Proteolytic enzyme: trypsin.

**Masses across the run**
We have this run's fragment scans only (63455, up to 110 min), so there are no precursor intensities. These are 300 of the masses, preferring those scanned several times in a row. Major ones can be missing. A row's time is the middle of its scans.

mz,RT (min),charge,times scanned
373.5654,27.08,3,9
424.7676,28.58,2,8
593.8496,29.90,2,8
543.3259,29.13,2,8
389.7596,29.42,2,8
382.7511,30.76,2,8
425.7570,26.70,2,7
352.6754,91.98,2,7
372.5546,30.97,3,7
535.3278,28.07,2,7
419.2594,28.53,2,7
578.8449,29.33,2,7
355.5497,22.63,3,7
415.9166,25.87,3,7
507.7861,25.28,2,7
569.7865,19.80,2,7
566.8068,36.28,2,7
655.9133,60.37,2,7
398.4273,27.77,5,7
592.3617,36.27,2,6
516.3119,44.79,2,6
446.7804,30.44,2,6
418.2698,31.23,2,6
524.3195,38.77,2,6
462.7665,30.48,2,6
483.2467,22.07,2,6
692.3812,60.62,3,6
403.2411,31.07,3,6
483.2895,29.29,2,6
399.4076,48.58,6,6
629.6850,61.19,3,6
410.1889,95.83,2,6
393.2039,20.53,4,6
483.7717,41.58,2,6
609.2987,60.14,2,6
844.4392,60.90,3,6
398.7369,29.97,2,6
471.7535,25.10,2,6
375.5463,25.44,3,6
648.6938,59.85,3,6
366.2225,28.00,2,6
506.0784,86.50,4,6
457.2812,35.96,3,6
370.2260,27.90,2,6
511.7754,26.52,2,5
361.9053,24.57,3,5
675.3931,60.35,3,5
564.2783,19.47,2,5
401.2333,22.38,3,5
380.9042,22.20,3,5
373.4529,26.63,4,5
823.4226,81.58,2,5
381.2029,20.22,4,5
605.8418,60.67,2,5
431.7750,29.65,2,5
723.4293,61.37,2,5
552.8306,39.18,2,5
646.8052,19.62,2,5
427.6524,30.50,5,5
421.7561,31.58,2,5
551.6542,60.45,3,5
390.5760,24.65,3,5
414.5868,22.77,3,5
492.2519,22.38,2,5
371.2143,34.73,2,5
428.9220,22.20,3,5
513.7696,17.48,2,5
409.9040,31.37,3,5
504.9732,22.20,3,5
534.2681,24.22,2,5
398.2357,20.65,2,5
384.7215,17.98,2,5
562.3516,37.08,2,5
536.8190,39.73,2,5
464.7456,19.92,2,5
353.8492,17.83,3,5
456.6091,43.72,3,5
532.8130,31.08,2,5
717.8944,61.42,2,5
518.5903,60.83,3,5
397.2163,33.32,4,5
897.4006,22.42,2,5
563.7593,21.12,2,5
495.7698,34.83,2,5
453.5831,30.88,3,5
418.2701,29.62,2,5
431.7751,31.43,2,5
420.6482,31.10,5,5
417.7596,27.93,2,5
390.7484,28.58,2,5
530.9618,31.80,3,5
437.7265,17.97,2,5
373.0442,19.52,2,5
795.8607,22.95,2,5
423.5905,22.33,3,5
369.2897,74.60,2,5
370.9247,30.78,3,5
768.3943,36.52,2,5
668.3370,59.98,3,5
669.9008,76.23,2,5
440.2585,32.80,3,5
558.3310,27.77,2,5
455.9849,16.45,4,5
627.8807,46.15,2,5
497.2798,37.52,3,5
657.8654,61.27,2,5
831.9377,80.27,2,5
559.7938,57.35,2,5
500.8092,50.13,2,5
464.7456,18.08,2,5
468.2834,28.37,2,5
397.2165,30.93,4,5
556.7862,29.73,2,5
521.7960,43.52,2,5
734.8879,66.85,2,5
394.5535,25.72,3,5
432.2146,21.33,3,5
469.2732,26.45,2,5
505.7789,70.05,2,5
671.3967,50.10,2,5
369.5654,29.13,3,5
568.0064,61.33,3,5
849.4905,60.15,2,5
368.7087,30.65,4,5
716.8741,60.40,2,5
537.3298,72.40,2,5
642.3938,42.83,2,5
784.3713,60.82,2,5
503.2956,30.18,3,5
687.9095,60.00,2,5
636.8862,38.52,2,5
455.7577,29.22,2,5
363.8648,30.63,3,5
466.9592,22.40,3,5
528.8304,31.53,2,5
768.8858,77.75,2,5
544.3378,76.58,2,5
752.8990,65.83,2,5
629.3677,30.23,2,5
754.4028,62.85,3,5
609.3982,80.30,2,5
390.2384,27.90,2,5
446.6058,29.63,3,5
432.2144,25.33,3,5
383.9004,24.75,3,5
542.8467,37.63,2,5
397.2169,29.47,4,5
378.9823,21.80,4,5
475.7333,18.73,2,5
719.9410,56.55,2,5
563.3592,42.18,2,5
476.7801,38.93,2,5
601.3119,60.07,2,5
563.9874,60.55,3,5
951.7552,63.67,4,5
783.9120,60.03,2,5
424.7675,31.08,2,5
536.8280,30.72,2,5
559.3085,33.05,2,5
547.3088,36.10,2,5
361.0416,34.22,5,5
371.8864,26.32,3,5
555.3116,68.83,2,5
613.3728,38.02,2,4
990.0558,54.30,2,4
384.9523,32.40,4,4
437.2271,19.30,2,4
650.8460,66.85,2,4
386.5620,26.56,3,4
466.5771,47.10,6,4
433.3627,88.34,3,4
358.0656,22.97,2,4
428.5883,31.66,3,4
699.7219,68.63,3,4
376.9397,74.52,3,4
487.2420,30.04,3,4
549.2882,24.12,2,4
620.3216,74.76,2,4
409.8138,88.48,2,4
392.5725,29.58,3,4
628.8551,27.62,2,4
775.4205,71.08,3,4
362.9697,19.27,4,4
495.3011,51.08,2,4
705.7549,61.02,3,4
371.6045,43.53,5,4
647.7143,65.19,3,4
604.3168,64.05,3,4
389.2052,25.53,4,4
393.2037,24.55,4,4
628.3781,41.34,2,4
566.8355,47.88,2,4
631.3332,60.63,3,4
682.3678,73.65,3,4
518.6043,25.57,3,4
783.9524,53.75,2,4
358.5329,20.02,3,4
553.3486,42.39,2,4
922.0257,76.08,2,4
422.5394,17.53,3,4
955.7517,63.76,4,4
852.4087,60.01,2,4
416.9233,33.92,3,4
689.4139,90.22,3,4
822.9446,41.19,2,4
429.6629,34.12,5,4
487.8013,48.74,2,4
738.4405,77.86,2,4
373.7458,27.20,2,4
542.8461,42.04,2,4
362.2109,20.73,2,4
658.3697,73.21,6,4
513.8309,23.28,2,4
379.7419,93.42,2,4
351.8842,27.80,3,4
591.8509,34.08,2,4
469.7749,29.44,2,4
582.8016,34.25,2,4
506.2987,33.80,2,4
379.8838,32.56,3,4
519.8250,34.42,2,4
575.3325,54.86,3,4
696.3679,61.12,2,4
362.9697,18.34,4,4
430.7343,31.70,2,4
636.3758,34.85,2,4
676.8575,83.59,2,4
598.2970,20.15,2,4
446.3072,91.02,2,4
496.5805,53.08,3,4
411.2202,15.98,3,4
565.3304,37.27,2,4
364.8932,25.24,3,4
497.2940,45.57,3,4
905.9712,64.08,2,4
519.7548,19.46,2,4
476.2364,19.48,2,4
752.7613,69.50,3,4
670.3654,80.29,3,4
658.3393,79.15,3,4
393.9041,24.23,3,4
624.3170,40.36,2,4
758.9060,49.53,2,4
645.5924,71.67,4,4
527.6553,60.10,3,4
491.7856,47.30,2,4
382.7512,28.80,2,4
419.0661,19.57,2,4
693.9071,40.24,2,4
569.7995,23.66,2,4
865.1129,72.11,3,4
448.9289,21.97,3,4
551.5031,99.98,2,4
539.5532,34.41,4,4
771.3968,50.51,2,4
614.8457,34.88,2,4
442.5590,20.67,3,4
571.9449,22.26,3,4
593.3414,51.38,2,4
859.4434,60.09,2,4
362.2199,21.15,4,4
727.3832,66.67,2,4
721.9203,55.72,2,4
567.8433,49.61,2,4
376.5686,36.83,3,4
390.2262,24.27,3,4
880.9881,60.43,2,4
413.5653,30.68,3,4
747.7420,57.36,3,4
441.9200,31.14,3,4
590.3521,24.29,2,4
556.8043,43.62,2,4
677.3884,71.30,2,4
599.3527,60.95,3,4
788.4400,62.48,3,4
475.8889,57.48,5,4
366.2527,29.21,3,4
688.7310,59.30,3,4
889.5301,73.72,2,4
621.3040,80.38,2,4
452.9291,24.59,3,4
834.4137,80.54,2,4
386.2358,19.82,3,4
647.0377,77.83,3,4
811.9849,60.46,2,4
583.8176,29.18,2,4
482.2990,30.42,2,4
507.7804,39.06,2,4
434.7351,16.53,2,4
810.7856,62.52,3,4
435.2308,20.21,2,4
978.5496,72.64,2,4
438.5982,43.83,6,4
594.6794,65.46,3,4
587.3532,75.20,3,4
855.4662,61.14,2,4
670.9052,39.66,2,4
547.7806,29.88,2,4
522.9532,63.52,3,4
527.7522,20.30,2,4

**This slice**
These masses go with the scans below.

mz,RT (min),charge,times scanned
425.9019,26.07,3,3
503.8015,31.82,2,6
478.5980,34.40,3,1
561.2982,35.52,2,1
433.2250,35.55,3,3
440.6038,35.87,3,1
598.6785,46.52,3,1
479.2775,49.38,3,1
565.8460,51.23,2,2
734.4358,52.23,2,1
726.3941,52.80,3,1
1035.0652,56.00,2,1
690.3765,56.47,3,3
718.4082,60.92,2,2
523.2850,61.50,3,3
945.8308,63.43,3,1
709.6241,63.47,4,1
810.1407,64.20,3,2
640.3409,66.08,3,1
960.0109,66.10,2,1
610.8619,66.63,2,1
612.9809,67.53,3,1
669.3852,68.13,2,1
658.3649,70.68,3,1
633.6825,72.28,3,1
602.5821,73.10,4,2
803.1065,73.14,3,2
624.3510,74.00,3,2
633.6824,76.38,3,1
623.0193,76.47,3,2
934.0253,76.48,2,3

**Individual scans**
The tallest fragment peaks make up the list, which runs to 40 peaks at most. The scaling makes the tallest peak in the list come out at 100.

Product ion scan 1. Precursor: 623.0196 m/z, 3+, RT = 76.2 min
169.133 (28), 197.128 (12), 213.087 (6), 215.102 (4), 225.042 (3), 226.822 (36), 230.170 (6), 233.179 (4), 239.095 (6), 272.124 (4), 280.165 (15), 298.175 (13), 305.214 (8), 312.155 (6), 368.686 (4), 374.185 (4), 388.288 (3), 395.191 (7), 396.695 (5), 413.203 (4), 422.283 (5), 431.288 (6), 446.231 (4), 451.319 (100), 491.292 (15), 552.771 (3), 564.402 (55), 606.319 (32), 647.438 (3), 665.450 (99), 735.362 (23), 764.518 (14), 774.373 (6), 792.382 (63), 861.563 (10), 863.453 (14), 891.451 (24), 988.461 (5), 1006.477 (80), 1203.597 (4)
Interpretation: [TMTpro]-WDEGVDPVTLK[TMTpro]
ID confidence: 0.99
Assignments: 451.319 = y1 | 665.450 = y3 | 1006.477 = b6 | 792.382 = b4 | 564.402 = y2 | 606.319 = b2 | 169.133 = internal PV-CO | 891.451 = b5 | 735.362 = b3 | 280.165 = internal PVT-H2O | 491.292 = b1 | 764.518 = y4 | 863.453 = a5 | 298.175 = internal PVT | 197.128 = internal PV | 861.563 = y5 | 305.214 = whole tag | 431.288 = y5++ | 774.373 = b4-H2O | 312.155 = internal VDP | 213.087 = internal DP | 988.461 = b6-H2O | 422.283 = y5-H2O++ | 272.124 = internal GVD | 215.102 = internal VD | 413.203 = internal DPVT | 647.438 = y3-H2O

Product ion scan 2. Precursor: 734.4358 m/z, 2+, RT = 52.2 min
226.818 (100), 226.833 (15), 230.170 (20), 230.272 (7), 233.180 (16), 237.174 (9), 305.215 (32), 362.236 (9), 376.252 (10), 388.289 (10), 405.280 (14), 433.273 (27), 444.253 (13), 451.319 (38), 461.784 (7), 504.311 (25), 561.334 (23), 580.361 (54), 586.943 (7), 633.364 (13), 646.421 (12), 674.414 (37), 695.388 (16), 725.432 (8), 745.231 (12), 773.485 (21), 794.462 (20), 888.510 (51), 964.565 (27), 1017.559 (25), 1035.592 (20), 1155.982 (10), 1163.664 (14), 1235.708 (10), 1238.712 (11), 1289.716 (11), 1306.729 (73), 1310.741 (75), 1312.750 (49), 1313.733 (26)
Interpretation: [TMTpro]-GAAGIVDEK[TMTpro]
ID confidence: 0.99
Assignments: 580.361 = y2 | 888.510 = b7 | 451.319 = y1 | 674.414 = b5 | 305.215 = whole tag | 964.565 = y6 | 433.273 = b2 | 1017.559 = b8 | 504.311 = b3 | 561.334 = b4 | 773.485 = b6 | 1035.592 = y7 | 794.462 = y4 | 695.388 = y3 | 405.280 = a2 | 646.421 = a5 | 362.236 = b1 | 725.432 = precursor-H2O++

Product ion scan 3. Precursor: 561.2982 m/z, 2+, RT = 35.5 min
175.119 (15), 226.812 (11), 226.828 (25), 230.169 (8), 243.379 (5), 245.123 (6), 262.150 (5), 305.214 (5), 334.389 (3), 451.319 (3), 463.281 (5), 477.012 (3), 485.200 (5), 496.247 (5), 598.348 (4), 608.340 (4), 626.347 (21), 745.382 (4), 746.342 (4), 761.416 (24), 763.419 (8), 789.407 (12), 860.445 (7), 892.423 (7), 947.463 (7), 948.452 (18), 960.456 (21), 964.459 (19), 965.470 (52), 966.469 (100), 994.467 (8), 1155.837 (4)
Interpretation: [TMTpro]-ASYYASR
ID confidence: 0.99
Assignments: 761.416 = a4 | 626.347 = b3 | 175.119 = y1 | 789.407 = b4 | 860.445 = b5 | 947.463 = b6 | 245.123 = y2-NH3 | 463.281 = b2 | 485.200 = internal SYYA | 496.247 = y4 | 262.150 = y2 | 305.214 = whole tag | 746.342 = y6 | 598.348 = a3 | 608.340 = b3-H2O

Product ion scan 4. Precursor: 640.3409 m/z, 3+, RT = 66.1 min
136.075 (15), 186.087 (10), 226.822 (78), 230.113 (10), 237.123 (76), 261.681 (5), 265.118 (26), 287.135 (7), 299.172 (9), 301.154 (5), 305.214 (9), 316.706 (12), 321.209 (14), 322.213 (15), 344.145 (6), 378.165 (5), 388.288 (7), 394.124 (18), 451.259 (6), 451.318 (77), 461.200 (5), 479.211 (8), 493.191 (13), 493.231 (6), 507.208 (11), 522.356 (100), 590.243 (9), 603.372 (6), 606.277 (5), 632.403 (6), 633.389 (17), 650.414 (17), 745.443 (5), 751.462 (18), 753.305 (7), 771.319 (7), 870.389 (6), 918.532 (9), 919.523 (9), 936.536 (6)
Interpretation: TYLDDYVIGQTQAK[TMTpro]
ID confidence: 0.99
Assignments: 522.356 = y2 | 451.318 = y1 | 237.123 = a2 | 265.118 = b2 | 751.462 = y4 | 394.124 = internal DDY | 650.414 = y3 | 633.389 = y3-NH3 | 136.075 = Y immonium | 493.191 = internal DDYV | 507.208 = internal YLDD | 230.113 = internal QT | 186.087 = internal GQ | 590.243 = b5-H2O | 918.532 = y6-H2O | 305.214 = whole tag | 919.523 = y6-NH3 | 299.172 = internal IGQ | 753.305 = b6-H2O | 771.319 = b6 | 287.135 = internal GQT | 344.145 = internal LDD | 936.536 = y6 | 493.231 = b4 | 870.389 = b7 | 632.403 = y3-H2O | 378.165 = internal DYV | 261.681 = y2++

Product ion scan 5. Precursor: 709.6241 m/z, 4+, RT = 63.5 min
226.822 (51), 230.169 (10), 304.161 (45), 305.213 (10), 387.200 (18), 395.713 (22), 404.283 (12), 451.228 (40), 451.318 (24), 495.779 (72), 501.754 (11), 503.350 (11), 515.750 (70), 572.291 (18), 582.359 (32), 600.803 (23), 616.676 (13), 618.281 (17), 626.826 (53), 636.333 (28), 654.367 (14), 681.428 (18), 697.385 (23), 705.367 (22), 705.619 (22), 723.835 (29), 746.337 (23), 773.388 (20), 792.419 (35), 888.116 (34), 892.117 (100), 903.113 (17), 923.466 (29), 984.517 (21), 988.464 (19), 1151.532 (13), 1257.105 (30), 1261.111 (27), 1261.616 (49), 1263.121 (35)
Interpretation: [TMTpro]-VVSREDFDK[TMTpro]YLEQGQEER
ID confidence: 0.99
Assignments: 495.779 = b6++ | 626.826 = b8++ | 304.161 = y2 | 792.419 = y10++ | 923.466 = y12++ | 746.337 = y6 | 697.385 = b12+++ | 705.367 = precursor-NH3++++ | 705.619 = precursor-NH3++++ iso1 | 988.464 = y8 | 618.281 = y5 | 654.367 = b11+++ | 616.676 = b10+++ | 1151.532 = y9 | 404.283 = b1 | 503.350 = b2 | 305.213 = whole tag
Likely interfering peptide: [TMTpro]-EMAHQELGMDVMK[TMTpro], charge 3, m/z 709.70; its peaks: 451.318 = y1 | 582.359 = y2 | 636.333 = b3 | 681.428 = y3 | 773.388 = b4 | 984.517 = y6

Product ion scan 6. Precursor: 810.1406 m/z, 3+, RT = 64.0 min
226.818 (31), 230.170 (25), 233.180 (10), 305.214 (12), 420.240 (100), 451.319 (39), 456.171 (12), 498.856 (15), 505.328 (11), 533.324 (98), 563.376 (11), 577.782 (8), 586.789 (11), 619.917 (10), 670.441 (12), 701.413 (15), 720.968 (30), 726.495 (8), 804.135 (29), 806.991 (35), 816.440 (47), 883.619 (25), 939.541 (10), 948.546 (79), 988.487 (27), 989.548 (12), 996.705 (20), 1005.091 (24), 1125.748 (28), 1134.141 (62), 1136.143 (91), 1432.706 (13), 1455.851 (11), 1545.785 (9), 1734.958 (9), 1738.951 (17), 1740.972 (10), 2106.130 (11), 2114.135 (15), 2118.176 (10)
Interpretation: [TMTpro]-DIPADGDTTIEIK[TMTpro]K[TMTpro]
ID confidence: 0.99
Assignments: 420.240 = b1 | 533.324 = b2 | 948.546 = y12++ | 816.440 = b5 | 451.319 = y1 | 806.991 = y9++ | 720.968 = y7++ | 804.135 = precursor-H2O+++ | 1125.748 = y4 | 988.487 = b7 | 883.619 = y2 | 1005.091 = y13++ | 996.705 = y3 | 701.413 = b4 | 498.856 = y3++ | 1432.706 = b11 | 305.214 = whole tag | 989.548 = b13++ | 456.171 = internal PADGD | 670.441 = y6++ | 505.328 = a2 | 563.376 = y4++ | 939.541 = y12-H2O++ | 619.917 = y5++ | 1545.785 = b12

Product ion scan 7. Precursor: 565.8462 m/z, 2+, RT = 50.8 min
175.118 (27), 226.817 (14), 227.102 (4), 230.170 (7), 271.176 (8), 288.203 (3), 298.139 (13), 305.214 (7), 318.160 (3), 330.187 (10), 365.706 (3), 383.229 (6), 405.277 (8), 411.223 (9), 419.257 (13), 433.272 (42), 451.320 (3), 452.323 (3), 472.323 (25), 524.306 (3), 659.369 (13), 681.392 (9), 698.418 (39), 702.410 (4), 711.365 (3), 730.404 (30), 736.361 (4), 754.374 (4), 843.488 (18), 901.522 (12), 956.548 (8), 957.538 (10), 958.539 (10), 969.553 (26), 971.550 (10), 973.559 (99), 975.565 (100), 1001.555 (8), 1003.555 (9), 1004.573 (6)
Interpretation: [TMTpro]-QPEAILR
ID confidence: 0.99
Assignments: 433.272 = b1 | 698.418 = y6 | 730.404 = b4 | 175.118 = y1 | 472.323 = y4 | 843.488 = b5 | 659.369 = b3 | 298.139 = internal PEA | 681.392 = y6-NH3 | 411.223 = internal PEAI | 271.176 = y2-NH3 | 405.277 = a1 | 305.214 = whole tag | 702.410 = a4 | 524.306 = internal PEAIL | 288.203 = y2

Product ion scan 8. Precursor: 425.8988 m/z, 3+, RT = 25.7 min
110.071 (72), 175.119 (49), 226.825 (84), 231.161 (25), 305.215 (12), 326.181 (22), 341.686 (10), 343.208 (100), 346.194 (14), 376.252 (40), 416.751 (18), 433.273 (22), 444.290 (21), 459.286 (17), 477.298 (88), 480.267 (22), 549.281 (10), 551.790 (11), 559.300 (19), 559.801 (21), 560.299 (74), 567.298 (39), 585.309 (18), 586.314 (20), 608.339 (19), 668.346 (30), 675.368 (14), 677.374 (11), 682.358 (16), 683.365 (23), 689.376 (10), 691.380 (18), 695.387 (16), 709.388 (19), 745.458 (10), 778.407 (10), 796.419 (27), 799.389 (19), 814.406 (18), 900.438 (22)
Interpretation: [TMTpro]-ATMTSHPAR
ID confidence: 0.99
Assignments: 343.208 = y3 | 477.298 = b2 | 110.071 = H immonium | 175.119 = y1 | 376.252 = b1 | 567.298 = y5 | 668.346 = y6 | 796.419 = b5 | 326.181 = y3-NH3 | 900.438 = y8 | 480.267 = y4 | 799.389 = y7 | 608.339 = b3 | 709.388 = b4 | 691.380 = b4-H2O | 459.286 = b2-H2O | 305.215 = whole tag | 778.407 = b5-H2O

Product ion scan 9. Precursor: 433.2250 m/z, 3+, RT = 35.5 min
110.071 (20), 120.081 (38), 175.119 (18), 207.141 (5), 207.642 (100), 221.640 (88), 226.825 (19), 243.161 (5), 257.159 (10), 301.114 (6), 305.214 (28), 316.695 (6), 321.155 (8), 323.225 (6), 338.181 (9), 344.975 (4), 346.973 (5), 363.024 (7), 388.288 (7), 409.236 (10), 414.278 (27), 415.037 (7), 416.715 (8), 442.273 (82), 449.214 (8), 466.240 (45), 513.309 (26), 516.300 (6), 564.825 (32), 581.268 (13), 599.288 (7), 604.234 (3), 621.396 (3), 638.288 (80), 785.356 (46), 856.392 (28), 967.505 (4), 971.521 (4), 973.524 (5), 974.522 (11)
Interpretation: [TMTpro]-HAFGDQYR
ID confidence: 0.99
Assignments: 221.640 = b1++ | 442.273 = b1 | 638.288 = y5 | 785.356 = y6 | 466.240 = y3 | 120.081 = F immonium | 305.214 = whole tag | 856.392 = y7 | 414.278 = a1 | 513.309 = b2 | 110.071 = H immonium | 175.119 = y1 | 581.268 = y4 | 257.159 = b2++ | 338.181 = y2 | 321.155 = y2-NH3 | 449.214 = y3-NH3 | 416.715 = b5++ | 301.114 = internal GDQ

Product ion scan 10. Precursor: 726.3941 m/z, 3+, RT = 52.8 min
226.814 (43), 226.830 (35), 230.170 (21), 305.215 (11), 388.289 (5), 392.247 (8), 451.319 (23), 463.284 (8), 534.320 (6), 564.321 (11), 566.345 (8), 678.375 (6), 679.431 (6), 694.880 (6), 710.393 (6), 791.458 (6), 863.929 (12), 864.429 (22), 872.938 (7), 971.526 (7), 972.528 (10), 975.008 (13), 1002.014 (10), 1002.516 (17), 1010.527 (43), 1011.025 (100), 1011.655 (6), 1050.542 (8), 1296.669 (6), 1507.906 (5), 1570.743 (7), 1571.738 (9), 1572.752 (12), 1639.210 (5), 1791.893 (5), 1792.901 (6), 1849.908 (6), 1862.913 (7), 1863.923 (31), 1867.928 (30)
Interpretation: [TMTpro]-SAASGLSGDRYEIDK[TMTpro]
ID confidence: 0.99
Assignments: 451.319 = y1 | 864.429 = b14++ iso1 | 863.929 = b14++ | 564.321 = y6++ | 305.215 = whole tag | 1050.542 = b9 | 392.247 = b1 | 463.284 = b2 | 566.345 = y2 | 971.526 = y5 | 679.431 = y3 | 791.458 = b6 | 534.320 = b3 | 678.375 = b5

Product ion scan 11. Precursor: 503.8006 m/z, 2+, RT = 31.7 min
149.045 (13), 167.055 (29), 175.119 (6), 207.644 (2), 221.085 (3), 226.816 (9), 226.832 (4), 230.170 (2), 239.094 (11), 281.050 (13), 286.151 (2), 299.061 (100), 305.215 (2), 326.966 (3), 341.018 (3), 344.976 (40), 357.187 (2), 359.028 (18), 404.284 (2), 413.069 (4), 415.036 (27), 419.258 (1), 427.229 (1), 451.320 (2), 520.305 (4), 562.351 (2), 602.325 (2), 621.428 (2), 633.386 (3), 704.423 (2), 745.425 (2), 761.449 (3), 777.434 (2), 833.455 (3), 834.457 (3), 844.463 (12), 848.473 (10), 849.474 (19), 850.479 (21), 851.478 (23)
Interpretation: [TMTpro]-NTLAGAR
ID confidence: 0.90
Assignments: 175.119 = y1 | 520.305 = b2 | 761.449 = b5 | 633.386 = b3 | 357.187 = y4-NH3 | 305.215 = whole tag | 286.151 = y3-NH3 | 704.423 = b4 | 419.258 = b1

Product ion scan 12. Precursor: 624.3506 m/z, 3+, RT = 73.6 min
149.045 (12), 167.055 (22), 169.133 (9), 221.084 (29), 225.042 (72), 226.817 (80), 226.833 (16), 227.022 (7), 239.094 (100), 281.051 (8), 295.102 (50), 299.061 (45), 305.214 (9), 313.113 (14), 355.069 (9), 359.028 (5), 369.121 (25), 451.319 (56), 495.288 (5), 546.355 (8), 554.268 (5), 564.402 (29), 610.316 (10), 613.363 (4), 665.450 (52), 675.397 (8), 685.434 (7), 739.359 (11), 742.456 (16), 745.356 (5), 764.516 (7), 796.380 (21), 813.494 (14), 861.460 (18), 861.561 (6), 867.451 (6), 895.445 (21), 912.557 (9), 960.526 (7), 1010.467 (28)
Compared with scan 1, the neutral mass is about 3.99 Da heavier. Shared peaks include that scan's y1, y2, y3, y4 and y5. Shifted by that mass: scan 1's b1 to 495.288, b2 to 610.316, b3 to 739.359, b4 to 796.380, b5 to 895.445.
Interpretation: [TMTpro]-W[Trp->Kynurenin]DEGVDPVTLK[TMTpro]
ID confidence: 0.90
Assignments: 451.319 = y1 | 665.450 = y3 | 564.402 = y2 | 1010.467 = b6 | 895.445 = b5 | 796.380 = b4 | 739.359 = b3 | 610.316 = b2 | 305.214 = whole tag | 764.516 = y4 | 861.561 = y5 | 867.451 = a5 | 495.288 = b1

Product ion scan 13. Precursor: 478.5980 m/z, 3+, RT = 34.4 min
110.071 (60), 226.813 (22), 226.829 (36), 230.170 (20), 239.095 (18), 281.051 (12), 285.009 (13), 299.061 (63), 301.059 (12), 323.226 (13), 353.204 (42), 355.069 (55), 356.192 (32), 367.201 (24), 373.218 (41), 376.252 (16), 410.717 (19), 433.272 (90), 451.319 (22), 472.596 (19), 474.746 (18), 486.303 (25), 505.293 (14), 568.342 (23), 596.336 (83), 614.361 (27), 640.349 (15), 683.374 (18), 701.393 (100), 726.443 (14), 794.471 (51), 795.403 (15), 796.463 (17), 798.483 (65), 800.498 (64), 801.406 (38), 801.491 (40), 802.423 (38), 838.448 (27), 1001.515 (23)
Interpretation: [TMTpro]-QYHSQLPTR
ID confidence: 0.99
Assignments: 701.393 = y6 | 433.272 = b1 | 596.336 = b2 | 110.071 = H immonium | 373.218 = y3 | 802.423 = b4-H2O | 356.192 = y3-NH3 | 614.361 = y5 | 838.448 = y7 | 486.303 = y4 | 367.201 = b3++ | 568.342 = a2 | 1001.515 = y8 | 410.717 = b4++ | 472.596 = precursor-H2O+++ | 474.746 = b5++

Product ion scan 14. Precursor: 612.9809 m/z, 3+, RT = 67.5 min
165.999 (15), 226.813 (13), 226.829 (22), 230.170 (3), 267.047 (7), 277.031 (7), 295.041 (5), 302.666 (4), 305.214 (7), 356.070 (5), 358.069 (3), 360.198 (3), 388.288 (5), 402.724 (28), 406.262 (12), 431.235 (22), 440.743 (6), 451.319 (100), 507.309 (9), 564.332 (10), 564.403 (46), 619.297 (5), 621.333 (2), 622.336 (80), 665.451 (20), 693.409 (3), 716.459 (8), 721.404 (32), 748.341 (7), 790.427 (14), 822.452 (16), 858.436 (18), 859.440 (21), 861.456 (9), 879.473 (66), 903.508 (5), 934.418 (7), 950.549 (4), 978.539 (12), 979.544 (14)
Interpretation: [TMTpro]-TTGPEIWEQMGQR
ID confidence: 0.90
Assignments: 790.427 = b5 | 406.262 = b1 | 564.332 = b3 | 507.309 = b2 | 305.214 = whole tag | 934.418 = y7 | 748.341 = y6 | 619.297 = y5 | 903.508 = b6 | 360.198 = y3

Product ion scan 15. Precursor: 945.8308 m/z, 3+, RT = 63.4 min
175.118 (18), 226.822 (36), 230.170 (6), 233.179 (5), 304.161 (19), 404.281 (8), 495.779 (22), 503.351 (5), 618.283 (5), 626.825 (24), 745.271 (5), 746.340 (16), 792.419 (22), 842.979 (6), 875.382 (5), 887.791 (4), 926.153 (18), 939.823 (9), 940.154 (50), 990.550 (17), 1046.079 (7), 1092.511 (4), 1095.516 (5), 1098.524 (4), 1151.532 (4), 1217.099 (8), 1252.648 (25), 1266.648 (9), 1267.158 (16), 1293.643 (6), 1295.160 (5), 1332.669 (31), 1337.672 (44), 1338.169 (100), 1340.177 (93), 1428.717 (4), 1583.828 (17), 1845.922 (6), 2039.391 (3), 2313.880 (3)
The same neutral mass as scan 5, at another charge and at about the same time. The peaks in common include scan 5's b2, b6++, b8++, y2, y5, y6, y9 and y10++.
Interpretation: [TMTpro]-VVSREDFDK[TMTpro]YLEQGQEER
ID confidence: 0.99
Assignments: 940.154 = precursor-NH3+++ | 1252.648 = b8 | 626.825 = b8++ | 495.779 = b6++ | 792.419 = y10++ | 304.161 = y2 | 175.118 = y1 | 1583.828 = y10 | 990.550 = b6 | 746.340 = y6 | 939.823 = precursor-H2O+++ | 404.281 = b1 | 842.979 = b9++ | 1845.922 = y12 | 875.382 = y7 | 618.283 = y5 | 503.351 = b2 | 1151.532 = y9

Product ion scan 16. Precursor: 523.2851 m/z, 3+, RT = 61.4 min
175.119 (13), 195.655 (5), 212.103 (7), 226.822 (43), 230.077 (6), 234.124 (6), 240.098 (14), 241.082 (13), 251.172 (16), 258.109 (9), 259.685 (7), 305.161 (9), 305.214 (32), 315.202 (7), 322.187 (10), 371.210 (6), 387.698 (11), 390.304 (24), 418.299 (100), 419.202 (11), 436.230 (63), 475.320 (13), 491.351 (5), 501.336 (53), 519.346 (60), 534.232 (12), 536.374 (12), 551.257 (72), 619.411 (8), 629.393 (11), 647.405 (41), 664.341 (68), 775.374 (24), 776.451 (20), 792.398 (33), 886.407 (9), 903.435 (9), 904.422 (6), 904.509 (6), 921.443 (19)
Interpretation: [TMTpro]-LTQEQLDNFR
ID confidence: 0.99
Assignments: 418.299 = b1 | 551.257 = y4 | 664.341 = y5 | 436.230 = y3 | 519.346 = b2 | 501.336 = b2-H2O | 647.405 = b3 | 792.398 = y6 | 305.214 = whole tag | 775.374 = y6-NH3 | 390.304 = a1 | 776.451 = b4 | 921.443 = y7 | 240.098 = internal QE-H2O | 175.119 = y1 | 534.232 = y4-NH3 | 629.393 = b3-H2O | 419.202 = y3-NH3 | 387.698 = y6-H2O++ | 322.187 = y2 | 258.109 = internal QE | 903.435 = y7-H2O | 305.161 = y2-NH3 | 619.411 = a3 | 904.422 = y7-NH3 | 904.509 = b5 | 230.077 = internal DN | 491.351 = a2

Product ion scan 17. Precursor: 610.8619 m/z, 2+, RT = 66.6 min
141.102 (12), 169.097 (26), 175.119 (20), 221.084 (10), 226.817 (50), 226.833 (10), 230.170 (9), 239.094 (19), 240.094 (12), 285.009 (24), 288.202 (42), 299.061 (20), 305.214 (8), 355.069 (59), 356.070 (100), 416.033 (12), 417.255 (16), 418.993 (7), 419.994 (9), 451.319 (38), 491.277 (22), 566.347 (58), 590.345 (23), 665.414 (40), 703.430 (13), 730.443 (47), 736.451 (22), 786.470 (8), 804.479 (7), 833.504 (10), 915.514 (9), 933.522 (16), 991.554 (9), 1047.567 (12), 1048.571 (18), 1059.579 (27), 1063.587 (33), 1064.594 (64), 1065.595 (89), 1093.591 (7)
Interpretation: [TMTpro]-ADVLTELR
ID confidence: 0.99
Assignments: 730.443 = y6 | 288.202 = y2 | 590.345 = b3 | 491.277 = b2 | 175.119 = y1 | 933.522 = b6 | 703.430 = b4 | 915.514 = b6-H2O | 786.470 = b5-H2O | 305.214 = whole tag | 804.479 = b5

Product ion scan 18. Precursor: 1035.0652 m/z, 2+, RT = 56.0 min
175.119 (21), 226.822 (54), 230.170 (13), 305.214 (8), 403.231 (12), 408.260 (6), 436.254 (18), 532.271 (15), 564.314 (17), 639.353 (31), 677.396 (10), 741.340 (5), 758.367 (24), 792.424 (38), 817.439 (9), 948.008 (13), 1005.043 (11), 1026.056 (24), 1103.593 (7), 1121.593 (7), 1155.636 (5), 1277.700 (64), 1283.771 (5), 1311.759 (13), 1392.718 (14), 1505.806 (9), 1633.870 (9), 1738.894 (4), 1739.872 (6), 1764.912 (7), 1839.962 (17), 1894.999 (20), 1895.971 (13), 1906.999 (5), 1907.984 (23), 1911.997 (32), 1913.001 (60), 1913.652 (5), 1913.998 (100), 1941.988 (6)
Interpretation: [TMTpro]-MQIDSK[TMTpro]PEELDR
ID confidence: 0.99
Assignments: 1277.700 = y8 | 792.424 = b4 | 639.353 = y8++ | 1026.056 = precursor-H2O++ | 758.367 = y6 | 175.119 = y1 | 1894.999 = b11 | 436.254 = b1 | 564.314 = b2 | 532.271 = y4 | 1392.718 = y9 | 948.008 = b11++ | 1311.759 = b6 | 403.231 = y3 | 677.396 = b3 | 1505.806 = y10 | 817.439 = y11++ | 1633.870 = y11 | 305.214 = whole tag | 408.260 = a1 | 1283.771 = a6 | 741.340 = y6-NH3

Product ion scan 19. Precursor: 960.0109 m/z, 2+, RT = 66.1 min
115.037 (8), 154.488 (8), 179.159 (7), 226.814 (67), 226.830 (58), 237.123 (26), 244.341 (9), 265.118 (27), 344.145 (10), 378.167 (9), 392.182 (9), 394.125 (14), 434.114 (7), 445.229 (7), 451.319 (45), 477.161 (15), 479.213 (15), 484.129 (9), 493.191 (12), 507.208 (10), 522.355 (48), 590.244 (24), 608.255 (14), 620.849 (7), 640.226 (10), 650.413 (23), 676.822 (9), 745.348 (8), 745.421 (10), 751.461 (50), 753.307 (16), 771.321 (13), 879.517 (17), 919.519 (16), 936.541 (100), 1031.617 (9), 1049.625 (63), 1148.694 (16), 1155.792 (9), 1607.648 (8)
The same neutral mass as scan 4, at another charge and at about the same time. Shared peaks include that scan's b2, b6, y1, y2, y3, y4 and y6.
Interpretation: TYLDDYVIGQTQAK[TMTpro]
ID confidence: 0.99
Assignments: 936.541 = y6 | 1049.625 = y7 | 751.461 = y4 | 522.355 = y2 | 451.319 = y1 | 265.118 = b2 | 237.123 = a2 | 590.244 = b5-H2O | 650.413 = y3 | 879.517 = y5 | 1148.694 = y8 | 919.519 = y6-NH3 | 753.307 = b6-H2O | 394.125 = internal DDY | 608.255 = b5 | 771.321 = b6 | 493.191 = internal DDYV | 344.145 = internal LDD | 507.208 = internal YLDD | 378.167 = internal DYV | 392.182 = internal YLD | 1031.617 = y7-H2O

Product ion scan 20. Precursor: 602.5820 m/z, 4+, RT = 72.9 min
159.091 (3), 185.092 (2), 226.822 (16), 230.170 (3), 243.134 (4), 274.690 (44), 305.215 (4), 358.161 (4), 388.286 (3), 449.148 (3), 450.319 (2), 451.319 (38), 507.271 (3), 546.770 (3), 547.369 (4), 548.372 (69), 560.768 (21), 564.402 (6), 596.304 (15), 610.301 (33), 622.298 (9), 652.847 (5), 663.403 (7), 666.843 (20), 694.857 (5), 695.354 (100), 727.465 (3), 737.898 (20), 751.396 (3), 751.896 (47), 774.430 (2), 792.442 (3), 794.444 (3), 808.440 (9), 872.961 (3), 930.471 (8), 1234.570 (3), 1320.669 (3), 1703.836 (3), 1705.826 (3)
Interpretation: [TMTpro]-SDDNRNNVIGLLEDPK[TMTpro]
ID confidence: 0.99
Assignments: 695.354 = b10++ | 548.372 = y2 | 751.896 = b11++ | 274.690 = y2++ | 451.319 = y1 | 610.301 = b8++ | 560.768 = b7++ | 666.843 = b9++ | 808.440 = b12++ | 622.298 = b3 | 930.471 = b14++ | 663.403 = y3 | 243.134 = internal LE | 305.215 = whole tag | 358.161 = internal LED | 792.442 = y4 | 872.961 = b13++ | 507.271 = b2 | 774.430 = y4-H2O

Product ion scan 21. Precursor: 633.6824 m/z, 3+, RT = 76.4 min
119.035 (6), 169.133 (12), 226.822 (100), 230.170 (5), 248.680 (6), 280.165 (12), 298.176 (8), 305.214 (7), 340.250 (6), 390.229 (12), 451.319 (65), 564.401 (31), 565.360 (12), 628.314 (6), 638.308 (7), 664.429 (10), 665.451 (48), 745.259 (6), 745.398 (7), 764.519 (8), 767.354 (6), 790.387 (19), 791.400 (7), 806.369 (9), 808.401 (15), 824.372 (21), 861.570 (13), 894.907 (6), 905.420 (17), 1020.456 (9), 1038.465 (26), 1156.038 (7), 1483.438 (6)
Relative to scan 1, this peptide measures about 31.99 Da heavier. Shared peaks include scan 1's y1, y2, y3, y4 and y5. Shifted by that mass: that scan's b2 to 638.308, b3 to 767.354, b4 to 824.372, b6 to 1038.465.
Interpretation: [TMTpro]-W[Dioxidation]DEGVDPVTLK[TMTpro]
ID confidence: 0.90
Assignments: 451.319 = y1 | 665.451 = y3 | 564.401 = y2 | 1038.465 = b6 | 824.372 = b4 | 861.570 = y5 | 280.165 = internal PVT-H2O | 806.369 = b4-H2O | 1020.456 = b6-H2O | 298.176 = internal PVT | 764.519 = y4 | 305.214 = whole tag | 638.308 = b2 | 767.354 = b3

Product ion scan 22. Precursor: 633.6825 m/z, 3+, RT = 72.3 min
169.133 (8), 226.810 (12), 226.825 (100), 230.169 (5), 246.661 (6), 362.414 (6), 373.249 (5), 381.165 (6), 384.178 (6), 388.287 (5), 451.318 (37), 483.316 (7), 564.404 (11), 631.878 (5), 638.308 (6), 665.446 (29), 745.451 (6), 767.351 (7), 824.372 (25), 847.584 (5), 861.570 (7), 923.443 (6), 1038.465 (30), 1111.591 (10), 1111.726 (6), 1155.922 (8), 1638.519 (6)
The same precursor as scan 21, but 4 min earlier. Shared peaks include that scan's b2, b3, b4, b6, y1, y2, y3 and y5.
Interpretation: [TMTpro]-W[Dioxidation]DEGVDPVTLK[TMTpro]
ID confidence: 0.90
Assignments: 451.318 = y1 | 1038.465 = b6 | 665.446 = y3 | 824.372 = b4 | 564.404 = y2 | 861.570 = y5 | 767.351 = b3 | 923.443 = b5 | 638.308 = b2

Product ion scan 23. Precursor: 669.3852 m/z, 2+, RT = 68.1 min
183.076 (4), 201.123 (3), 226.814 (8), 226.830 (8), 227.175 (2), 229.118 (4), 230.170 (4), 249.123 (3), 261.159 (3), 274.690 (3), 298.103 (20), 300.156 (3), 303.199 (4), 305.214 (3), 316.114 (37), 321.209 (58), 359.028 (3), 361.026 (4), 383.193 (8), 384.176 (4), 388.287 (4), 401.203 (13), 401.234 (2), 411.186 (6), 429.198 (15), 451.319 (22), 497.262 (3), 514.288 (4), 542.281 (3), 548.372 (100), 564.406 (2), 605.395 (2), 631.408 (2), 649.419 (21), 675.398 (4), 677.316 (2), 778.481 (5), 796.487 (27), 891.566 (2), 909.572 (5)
Interpretation: EADLIFTPK[TMTpro]
ID confidence: 0.99
Assignments: 548.372 = y2 | 316.114 = b3 | 796.487 = y4 | 451.319 = y1 | 649.419 = y3 | 298.103 = b3-H2O | 429.198 = b4 | 401.203 = a4 | 411.186 = b4-H2O | 778.481 = y4-H2O | 909.572 = y5 | 229.118 = internal DL | 514.288 = a5 | 183.076 = b2-H2O | 542.281 = b5 | 305.214 = whole tag | 201.123 = internal DL-CO | 300.156 = internal ADL | 261.159 = internal IF | 249.123 = internal FT | 631.408 = y3-H2O | 227.175 = internal LI | 891.566 = y5-H2O

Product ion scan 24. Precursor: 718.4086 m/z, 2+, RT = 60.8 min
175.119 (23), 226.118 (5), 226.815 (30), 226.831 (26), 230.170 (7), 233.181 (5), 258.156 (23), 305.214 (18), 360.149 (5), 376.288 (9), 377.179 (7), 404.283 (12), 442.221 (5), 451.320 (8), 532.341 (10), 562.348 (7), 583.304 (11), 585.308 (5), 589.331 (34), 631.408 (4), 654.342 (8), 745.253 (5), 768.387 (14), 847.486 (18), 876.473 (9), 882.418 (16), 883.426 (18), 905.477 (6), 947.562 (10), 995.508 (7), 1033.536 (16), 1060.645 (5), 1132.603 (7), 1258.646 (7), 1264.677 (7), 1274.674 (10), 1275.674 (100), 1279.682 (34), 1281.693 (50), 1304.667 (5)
Interpretation: [TMTpro]-VQVTDVISDR
ID confidence: 0.99
Assignments: 589.331 = y5 | 175.119 = y1 | 847.486 = b5 | 305.214 = whole tag | 404.283 = b1 | 532.341 = b2 | 376.288 = a1 | 377.179 = y3 | 360.149 = y3-NH3 | 631.408 = b3

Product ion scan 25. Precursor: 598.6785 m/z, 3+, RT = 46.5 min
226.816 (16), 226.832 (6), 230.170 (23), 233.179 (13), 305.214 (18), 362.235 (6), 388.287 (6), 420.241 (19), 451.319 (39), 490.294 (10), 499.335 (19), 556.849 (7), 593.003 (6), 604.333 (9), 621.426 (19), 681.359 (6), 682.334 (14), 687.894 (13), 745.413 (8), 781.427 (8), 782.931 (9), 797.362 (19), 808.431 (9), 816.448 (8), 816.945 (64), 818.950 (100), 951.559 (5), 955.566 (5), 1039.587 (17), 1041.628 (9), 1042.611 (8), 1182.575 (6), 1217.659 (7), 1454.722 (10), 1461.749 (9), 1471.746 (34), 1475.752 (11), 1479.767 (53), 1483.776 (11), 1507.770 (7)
Interpretation: [TMTpro]-DFDDNK[TMTpro]K[TMTpro]
ID confidence: 0.95
Assignments: 451.319 = y1 | 499.335 = y3++ | 420.241 = b1 | 797.362 = b4 | 305.214 = whole tag | 682.334 = b3 | 687.894 = y6++ | 556.849 = y4++ | 593.003 = precursor-NH3+++

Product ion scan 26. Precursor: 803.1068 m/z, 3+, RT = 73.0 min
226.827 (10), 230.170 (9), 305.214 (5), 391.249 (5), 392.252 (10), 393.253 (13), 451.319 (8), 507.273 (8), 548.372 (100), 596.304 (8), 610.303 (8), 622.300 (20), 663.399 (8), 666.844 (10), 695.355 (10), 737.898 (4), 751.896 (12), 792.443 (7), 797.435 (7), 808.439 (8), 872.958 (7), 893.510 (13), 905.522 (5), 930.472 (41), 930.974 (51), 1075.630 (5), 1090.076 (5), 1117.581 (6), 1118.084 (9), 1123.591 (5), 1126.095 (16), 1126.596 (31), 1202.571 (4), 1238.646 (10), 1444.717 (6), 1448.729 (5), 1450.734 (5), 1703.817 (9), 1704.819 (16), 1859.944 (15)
The same neutral mass as scan 20, in a different charge state and at about the same time. Shared peaks include scan 20's b11++, b12++, b13++, b14++, y1, y2, y3 and y4.
Interpretation: [TMTpro]-SDDNRNNVIGLLEDPK[TMTpro]
ID confidence: 0.99
Assignments: 548.372 = y2 | 930.974 = b14++ iso1 | 930.472 = b14++ | 622.300 = b3 | 1859.944 = b14 | 893.510 = y13++ | 751.896 = b11++ | 695.355 = b10++ | 666.844 = b9++ | 507.273 = b2 | 663.399 = y3 | 451.319 = y1 | 610.303 = b8++ | 808.439 = b12++ | 792.443 = y4 | 872.958 = b13++ | 797.435 = precursor-NH3+++ | 905.522 = y5 | 1075.630 = y7 | 305.214 = whole tag | 1202.571 = b8-NH3

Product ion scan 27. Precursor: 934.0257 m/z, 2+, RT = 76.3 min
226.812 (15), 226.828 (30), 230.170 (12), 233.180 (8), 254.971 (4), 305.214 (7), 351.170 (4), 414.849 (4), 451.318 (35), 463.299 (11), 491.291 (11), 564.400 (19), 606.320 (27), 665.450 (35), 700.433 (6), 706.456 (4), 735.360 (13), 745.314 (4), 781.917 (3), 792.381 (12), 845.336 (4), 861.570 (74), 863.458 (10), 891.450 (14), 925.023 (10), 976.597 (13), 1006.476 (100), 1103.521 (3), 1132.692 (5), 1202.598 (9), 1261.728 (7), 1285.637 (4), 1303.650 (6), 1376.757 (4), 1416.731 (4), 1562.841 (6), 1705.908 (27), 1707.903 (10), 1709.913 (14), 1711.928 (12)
Same neutral mass as scan 1, in a different charge state and at about the same time. Shared peaks include that scan's b3, b4, b5, b6, y1, y2, y3 and y5.
Interpretation: [TMTpro]-WDEGVDPVTLK[TMTpro]
ID confidence: 0.99
Assignments: 1006.476 = b6 | 861.570 = y5 | 451.318 = y1 | 665.450 = y3 | 606.320 = b2 | 564.400 = y2 | 891.450 = b5 | 735.360 = b3 | 976.597 = y6 | 792.381 = b4 | 491.291 = b1 | 463.299 = a1 | 863.458 = a5 | 925.023 = precursor-H2O++ | 1202.598 = b8 | 305.214 = whole tag | 1261.728 = y9 | 1303.650 = b9 | 1132.692 = y8 | 1285.637 = b9-H2O | 1376.757 = y10 | 1416.731 = b10 | 1103.521 = b7

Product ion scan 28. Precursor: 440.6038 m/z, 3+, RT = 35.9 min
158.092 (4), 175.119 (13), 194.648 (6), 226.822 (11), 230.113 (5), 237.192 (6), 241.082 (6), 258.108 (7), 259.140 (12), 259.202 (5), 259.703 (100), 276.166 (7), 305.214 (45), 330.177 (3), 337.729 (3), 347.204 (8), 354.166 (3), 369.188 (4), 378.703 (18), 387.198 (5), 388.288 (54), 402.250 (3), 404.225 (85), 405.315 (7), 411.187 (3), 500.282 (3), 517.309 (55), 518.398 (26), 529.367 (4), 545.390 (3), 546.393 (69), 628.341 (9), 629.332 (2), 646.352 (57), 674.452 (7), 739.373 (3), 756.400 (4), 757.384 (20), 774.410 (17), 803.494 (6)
Interpretation: K[TMTpro]LQELGATR
ID confidence: 0.85
Other contenders: [TMTpro]-KLQELGATR (0.15)
The doubt is over which residue is modified.
Assignments (first sequence): 404.225 = y4 | 546.393 = b2 | 646.352 = y6 | 517.309 = y5 | 305.214 = whole tag | 518.398 = a2 | 757.384 = y7-NH3 | 378.703 = y7-H2O++ | 774.410 = y7 | 175.119 = y1 | 259.140 = y2-NH3 | 628.341 = y6-H2O | 347.204 = y3 | 276.166 = y2 | 674.452 = b3 | 405.315 = a1 | 258.108 = internal QE | 803.494 = b4 | 387.198 = y4-NH3 | 230.113 = internal GAT | 529.367 = b2-NH3 | 158.092 = y1-NH3 | 756.400 = y7-H2O | 337.729 = b3++ | 330.177 = y3-NH3 | 402.250 = b4++ | 500.282 = y5-NH3

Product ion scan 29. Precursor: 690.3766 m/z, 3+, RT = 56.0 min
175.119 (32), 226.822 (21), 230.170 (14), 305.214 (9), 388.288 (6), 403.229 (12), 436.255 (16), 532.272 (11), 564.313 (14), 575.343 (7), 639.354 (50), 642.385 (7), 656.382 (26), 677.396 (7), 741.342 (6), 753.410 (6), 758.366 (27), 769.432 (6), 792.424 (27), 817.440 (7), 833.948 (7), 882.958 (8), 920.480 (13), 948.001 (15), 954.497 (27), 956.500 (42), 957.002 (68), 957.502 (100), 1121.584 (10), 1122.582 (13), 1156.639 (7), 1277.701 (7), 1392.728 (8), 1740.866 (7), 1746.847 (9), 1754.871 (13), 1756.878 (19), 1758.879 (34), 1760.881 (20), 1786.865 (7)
The same neutral mass as scan 18, in a different charge state and at about the same time. Shared peaks include scan 18's y1, y3, y4, y6, y8, y8++, y9 and y11++.
Interpretation: [TMTpro]-MQIDSK[TMTpro]PEELDR
ID confidence: 0.99
Assignments: 639.354 = y8++ | 175.119 = y1 | 792.424 = b4 | 758.366 = y6 | 656.382 = b6++ | 436.255 = b1 | 948.001 = b11++ | 564.313 = b2 | 403.229 = y3 | 532.272 = y4 | 305.214 = whole tag | 1392.728 = y9 | 1277.701 = y8 | 817.440 = y11++ | 833.948 = b9++ | 677.396 = b3 | 769.432 = b8++ | 741.342 = y6-NH3 | 753.410 = y10++

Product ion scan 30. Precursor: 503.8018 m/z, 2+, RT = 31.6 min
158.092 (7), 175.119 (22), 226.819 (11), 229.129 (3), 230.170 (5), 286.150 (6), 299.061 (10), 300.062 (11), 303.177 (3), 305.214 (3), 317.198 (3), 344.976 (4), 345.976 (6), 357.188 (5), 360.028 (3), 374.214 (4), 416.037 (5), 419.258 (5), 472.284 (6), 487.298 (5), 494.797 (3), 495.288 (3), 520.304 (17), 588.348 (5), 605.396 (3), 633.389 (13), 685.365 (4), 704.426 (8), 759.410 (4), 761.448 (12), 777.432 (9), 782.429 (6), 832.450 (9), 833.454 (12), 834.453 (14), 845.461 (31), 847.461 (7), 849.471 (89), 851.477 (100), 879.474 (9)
The same precursor as scan 11 and at about the same time. Shared peaks include scan 11's b1, b2, b3, b4, b5 and y1.
Interpretation: [TMTpro]-NTLAGAR
ID confidence: 0.99
Assignments: 175.119 = y1 | 520.304 = b2 | 633.389 = b3 | 761.448 = b5 | 704.426 = b4 | 158.092 = y1-NH3 | 286.150 = y3-NH3 | 419.258 = b1 | 588.348 = y6 | 357.188 = y4-NH3 | 487.298 = y5 | 374.214 = y4 | 494.797 = precursor-H2O++ | 229.129 = y2-NH3 | 605.396 = a3 | 303.177 = y3 | 495.288 = precursor-NH3++ | 305.214 = whole tag

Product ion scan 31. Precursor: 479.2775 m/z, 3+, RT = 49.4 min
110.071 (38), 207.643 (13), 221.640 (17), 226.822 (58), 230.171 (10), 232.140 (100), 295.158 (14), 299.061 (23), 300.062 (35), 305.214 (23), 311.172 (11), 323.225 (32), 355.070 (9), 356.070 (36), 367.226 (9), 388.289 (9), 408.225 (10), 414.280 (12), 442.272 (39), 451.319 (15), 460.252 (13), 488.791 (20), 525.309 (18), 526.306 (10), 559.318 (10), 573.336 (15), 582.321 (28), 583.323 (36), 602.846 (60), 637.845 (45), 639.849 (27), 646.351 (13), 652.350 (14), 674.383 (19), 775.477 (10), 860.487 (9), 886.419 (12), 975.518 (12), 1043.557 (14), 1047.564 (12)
Interpretation: [TMTpro]-RDSVTLLDGR
ID confidence: 0.99
Assignments: 232.140 = y2 | 602.846 = b8++ | 305.214 = whole tag | 488.791 = b6++ | 674.383 = y6 | 573.336 = y5 | 460.252 = y4 | 646.351 = b3-NH3 | 975.518 = y9 | 559.318 = b2-NH3 | 860.487 = y8

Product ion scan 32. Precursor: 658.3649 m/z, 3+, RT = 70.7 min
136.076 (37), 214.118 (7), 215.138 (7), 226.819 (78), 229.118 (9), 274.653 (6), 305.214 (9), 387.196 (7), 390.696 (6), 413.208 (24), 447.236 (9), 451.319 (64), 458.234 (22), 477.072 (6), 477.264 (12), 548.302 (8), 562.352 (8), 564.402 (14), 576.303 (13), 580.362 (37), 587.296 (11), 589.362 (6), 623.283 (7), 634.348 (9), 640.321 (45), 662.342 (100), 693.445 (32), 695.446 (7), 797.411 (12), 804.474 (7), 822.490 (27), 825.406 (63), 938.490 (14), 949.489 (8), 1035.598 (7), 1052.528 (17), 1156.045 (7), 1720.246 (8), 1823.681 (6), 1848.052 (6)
Interpretation: [TMTpro]-GDANYLNVELEK[TMTpro]
ID confidence: 0.99
Assignments: 662.342 = b4 | 451.319 = y1 | 825.406 = b5 | 580.362 = y2 | 136.076 = Y immonium | 693.445 = y3 | 822.490 = y4 | 1052.528 = b7 | 938.490 = b6 | 797.411 = a5 | 477.264 = b2 | 229.118 = internal VE | 305.214 = whole tag | 634.348 = a4 | 562.352 = y2-H2O | 548.302 = b3 | 804.474 = y4-H2O | 1035.598 = y6 | 214.118 = internal NV

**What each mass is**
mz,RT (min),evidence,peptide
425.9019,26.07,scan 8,[TMTpro]-ATMTSHPAR
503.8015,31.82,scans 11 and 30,[TMTpro]-NTLAGAR
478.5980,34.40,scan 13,[TMTpro]-QYHSQLPTR
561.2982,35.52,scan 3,[TMTpro]-ASYYASR
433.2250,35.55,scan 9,[TMTpro]-HAFGDQYR
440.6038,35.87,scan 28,K[TMTpro]LQELGATR (site uncertain)
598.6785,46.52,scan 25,[TMTpro]-DFDDNK[TMTpro]K[TMTpro]
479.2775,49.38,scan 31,[TMTpro]-RDSVTLLDGR
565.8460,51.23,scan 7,[TMTpro]-QPEAILR
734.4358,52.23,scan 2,[TMTpro]-GAAGIVDEK[TMTpro]
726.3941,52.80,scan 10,[TMTpro]-SAASGLSGDRYEIDK[TMTpro]
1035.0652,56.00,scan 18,[TMTpro]-MQIDSK[TMTpro]PEELDR
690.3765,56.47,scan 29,[TMTpro]-MQIDSK[TMTpro]PEELDR
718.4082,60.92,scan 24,[TMTpro]-VQVTDVISDR
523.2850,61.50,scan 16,[TMTpro]-LTQEQLDNFR
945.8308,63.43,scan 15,[TMTpro]-VVSREDFDK[TMTpro]YLEQGQEER
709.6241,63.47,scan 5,[TMTpro]-VVSREDFDK[TMTpro]YLEQGQEER
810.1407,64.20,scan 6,[TMTpro]-DIPADGDTTIEIK[TMTpro]K[TMTpro]
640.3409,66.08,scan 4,TYLDDYVIGQTQAK[TMTpro]
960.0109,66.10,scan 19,TYLDDYVIGQTQAK[TMTpro]
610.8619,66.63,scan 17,[TMTpro]-ADVLTELR
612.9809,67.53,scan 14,[TMTpro]-TTGPEIWEQMGQR
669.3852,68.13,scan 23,EADLIFTPK[TMTpro]
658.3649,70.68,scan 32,[TMTpro]-GDANYLNVELEK[TMTpro]
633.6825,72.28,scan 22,[TMTpro]-W[Dioxidation]DEGVDPVTLK[TMTpro]
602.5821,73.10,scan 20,[TMTpro]-SDDNRNNVIGLLEDPK[TMTpro]
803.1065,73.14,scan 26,[TMTpro]-SDDNRNNVIGLLEDPK[TMTpro]
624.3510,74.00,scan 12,[TMTpro]-W[Trp->Kynurenin]DEGVDPVTLK[TMTpro]
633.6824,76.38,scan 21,[TMTpro]-W[Dioxidation]DEGVDPVTLK[TMTpro]
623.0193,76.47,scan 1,[TMTpro]-WDEGVDPVTLK[TMTpro]
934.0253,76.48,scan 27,[TMTpro]-WDEGVDPVTLK[TMTpro]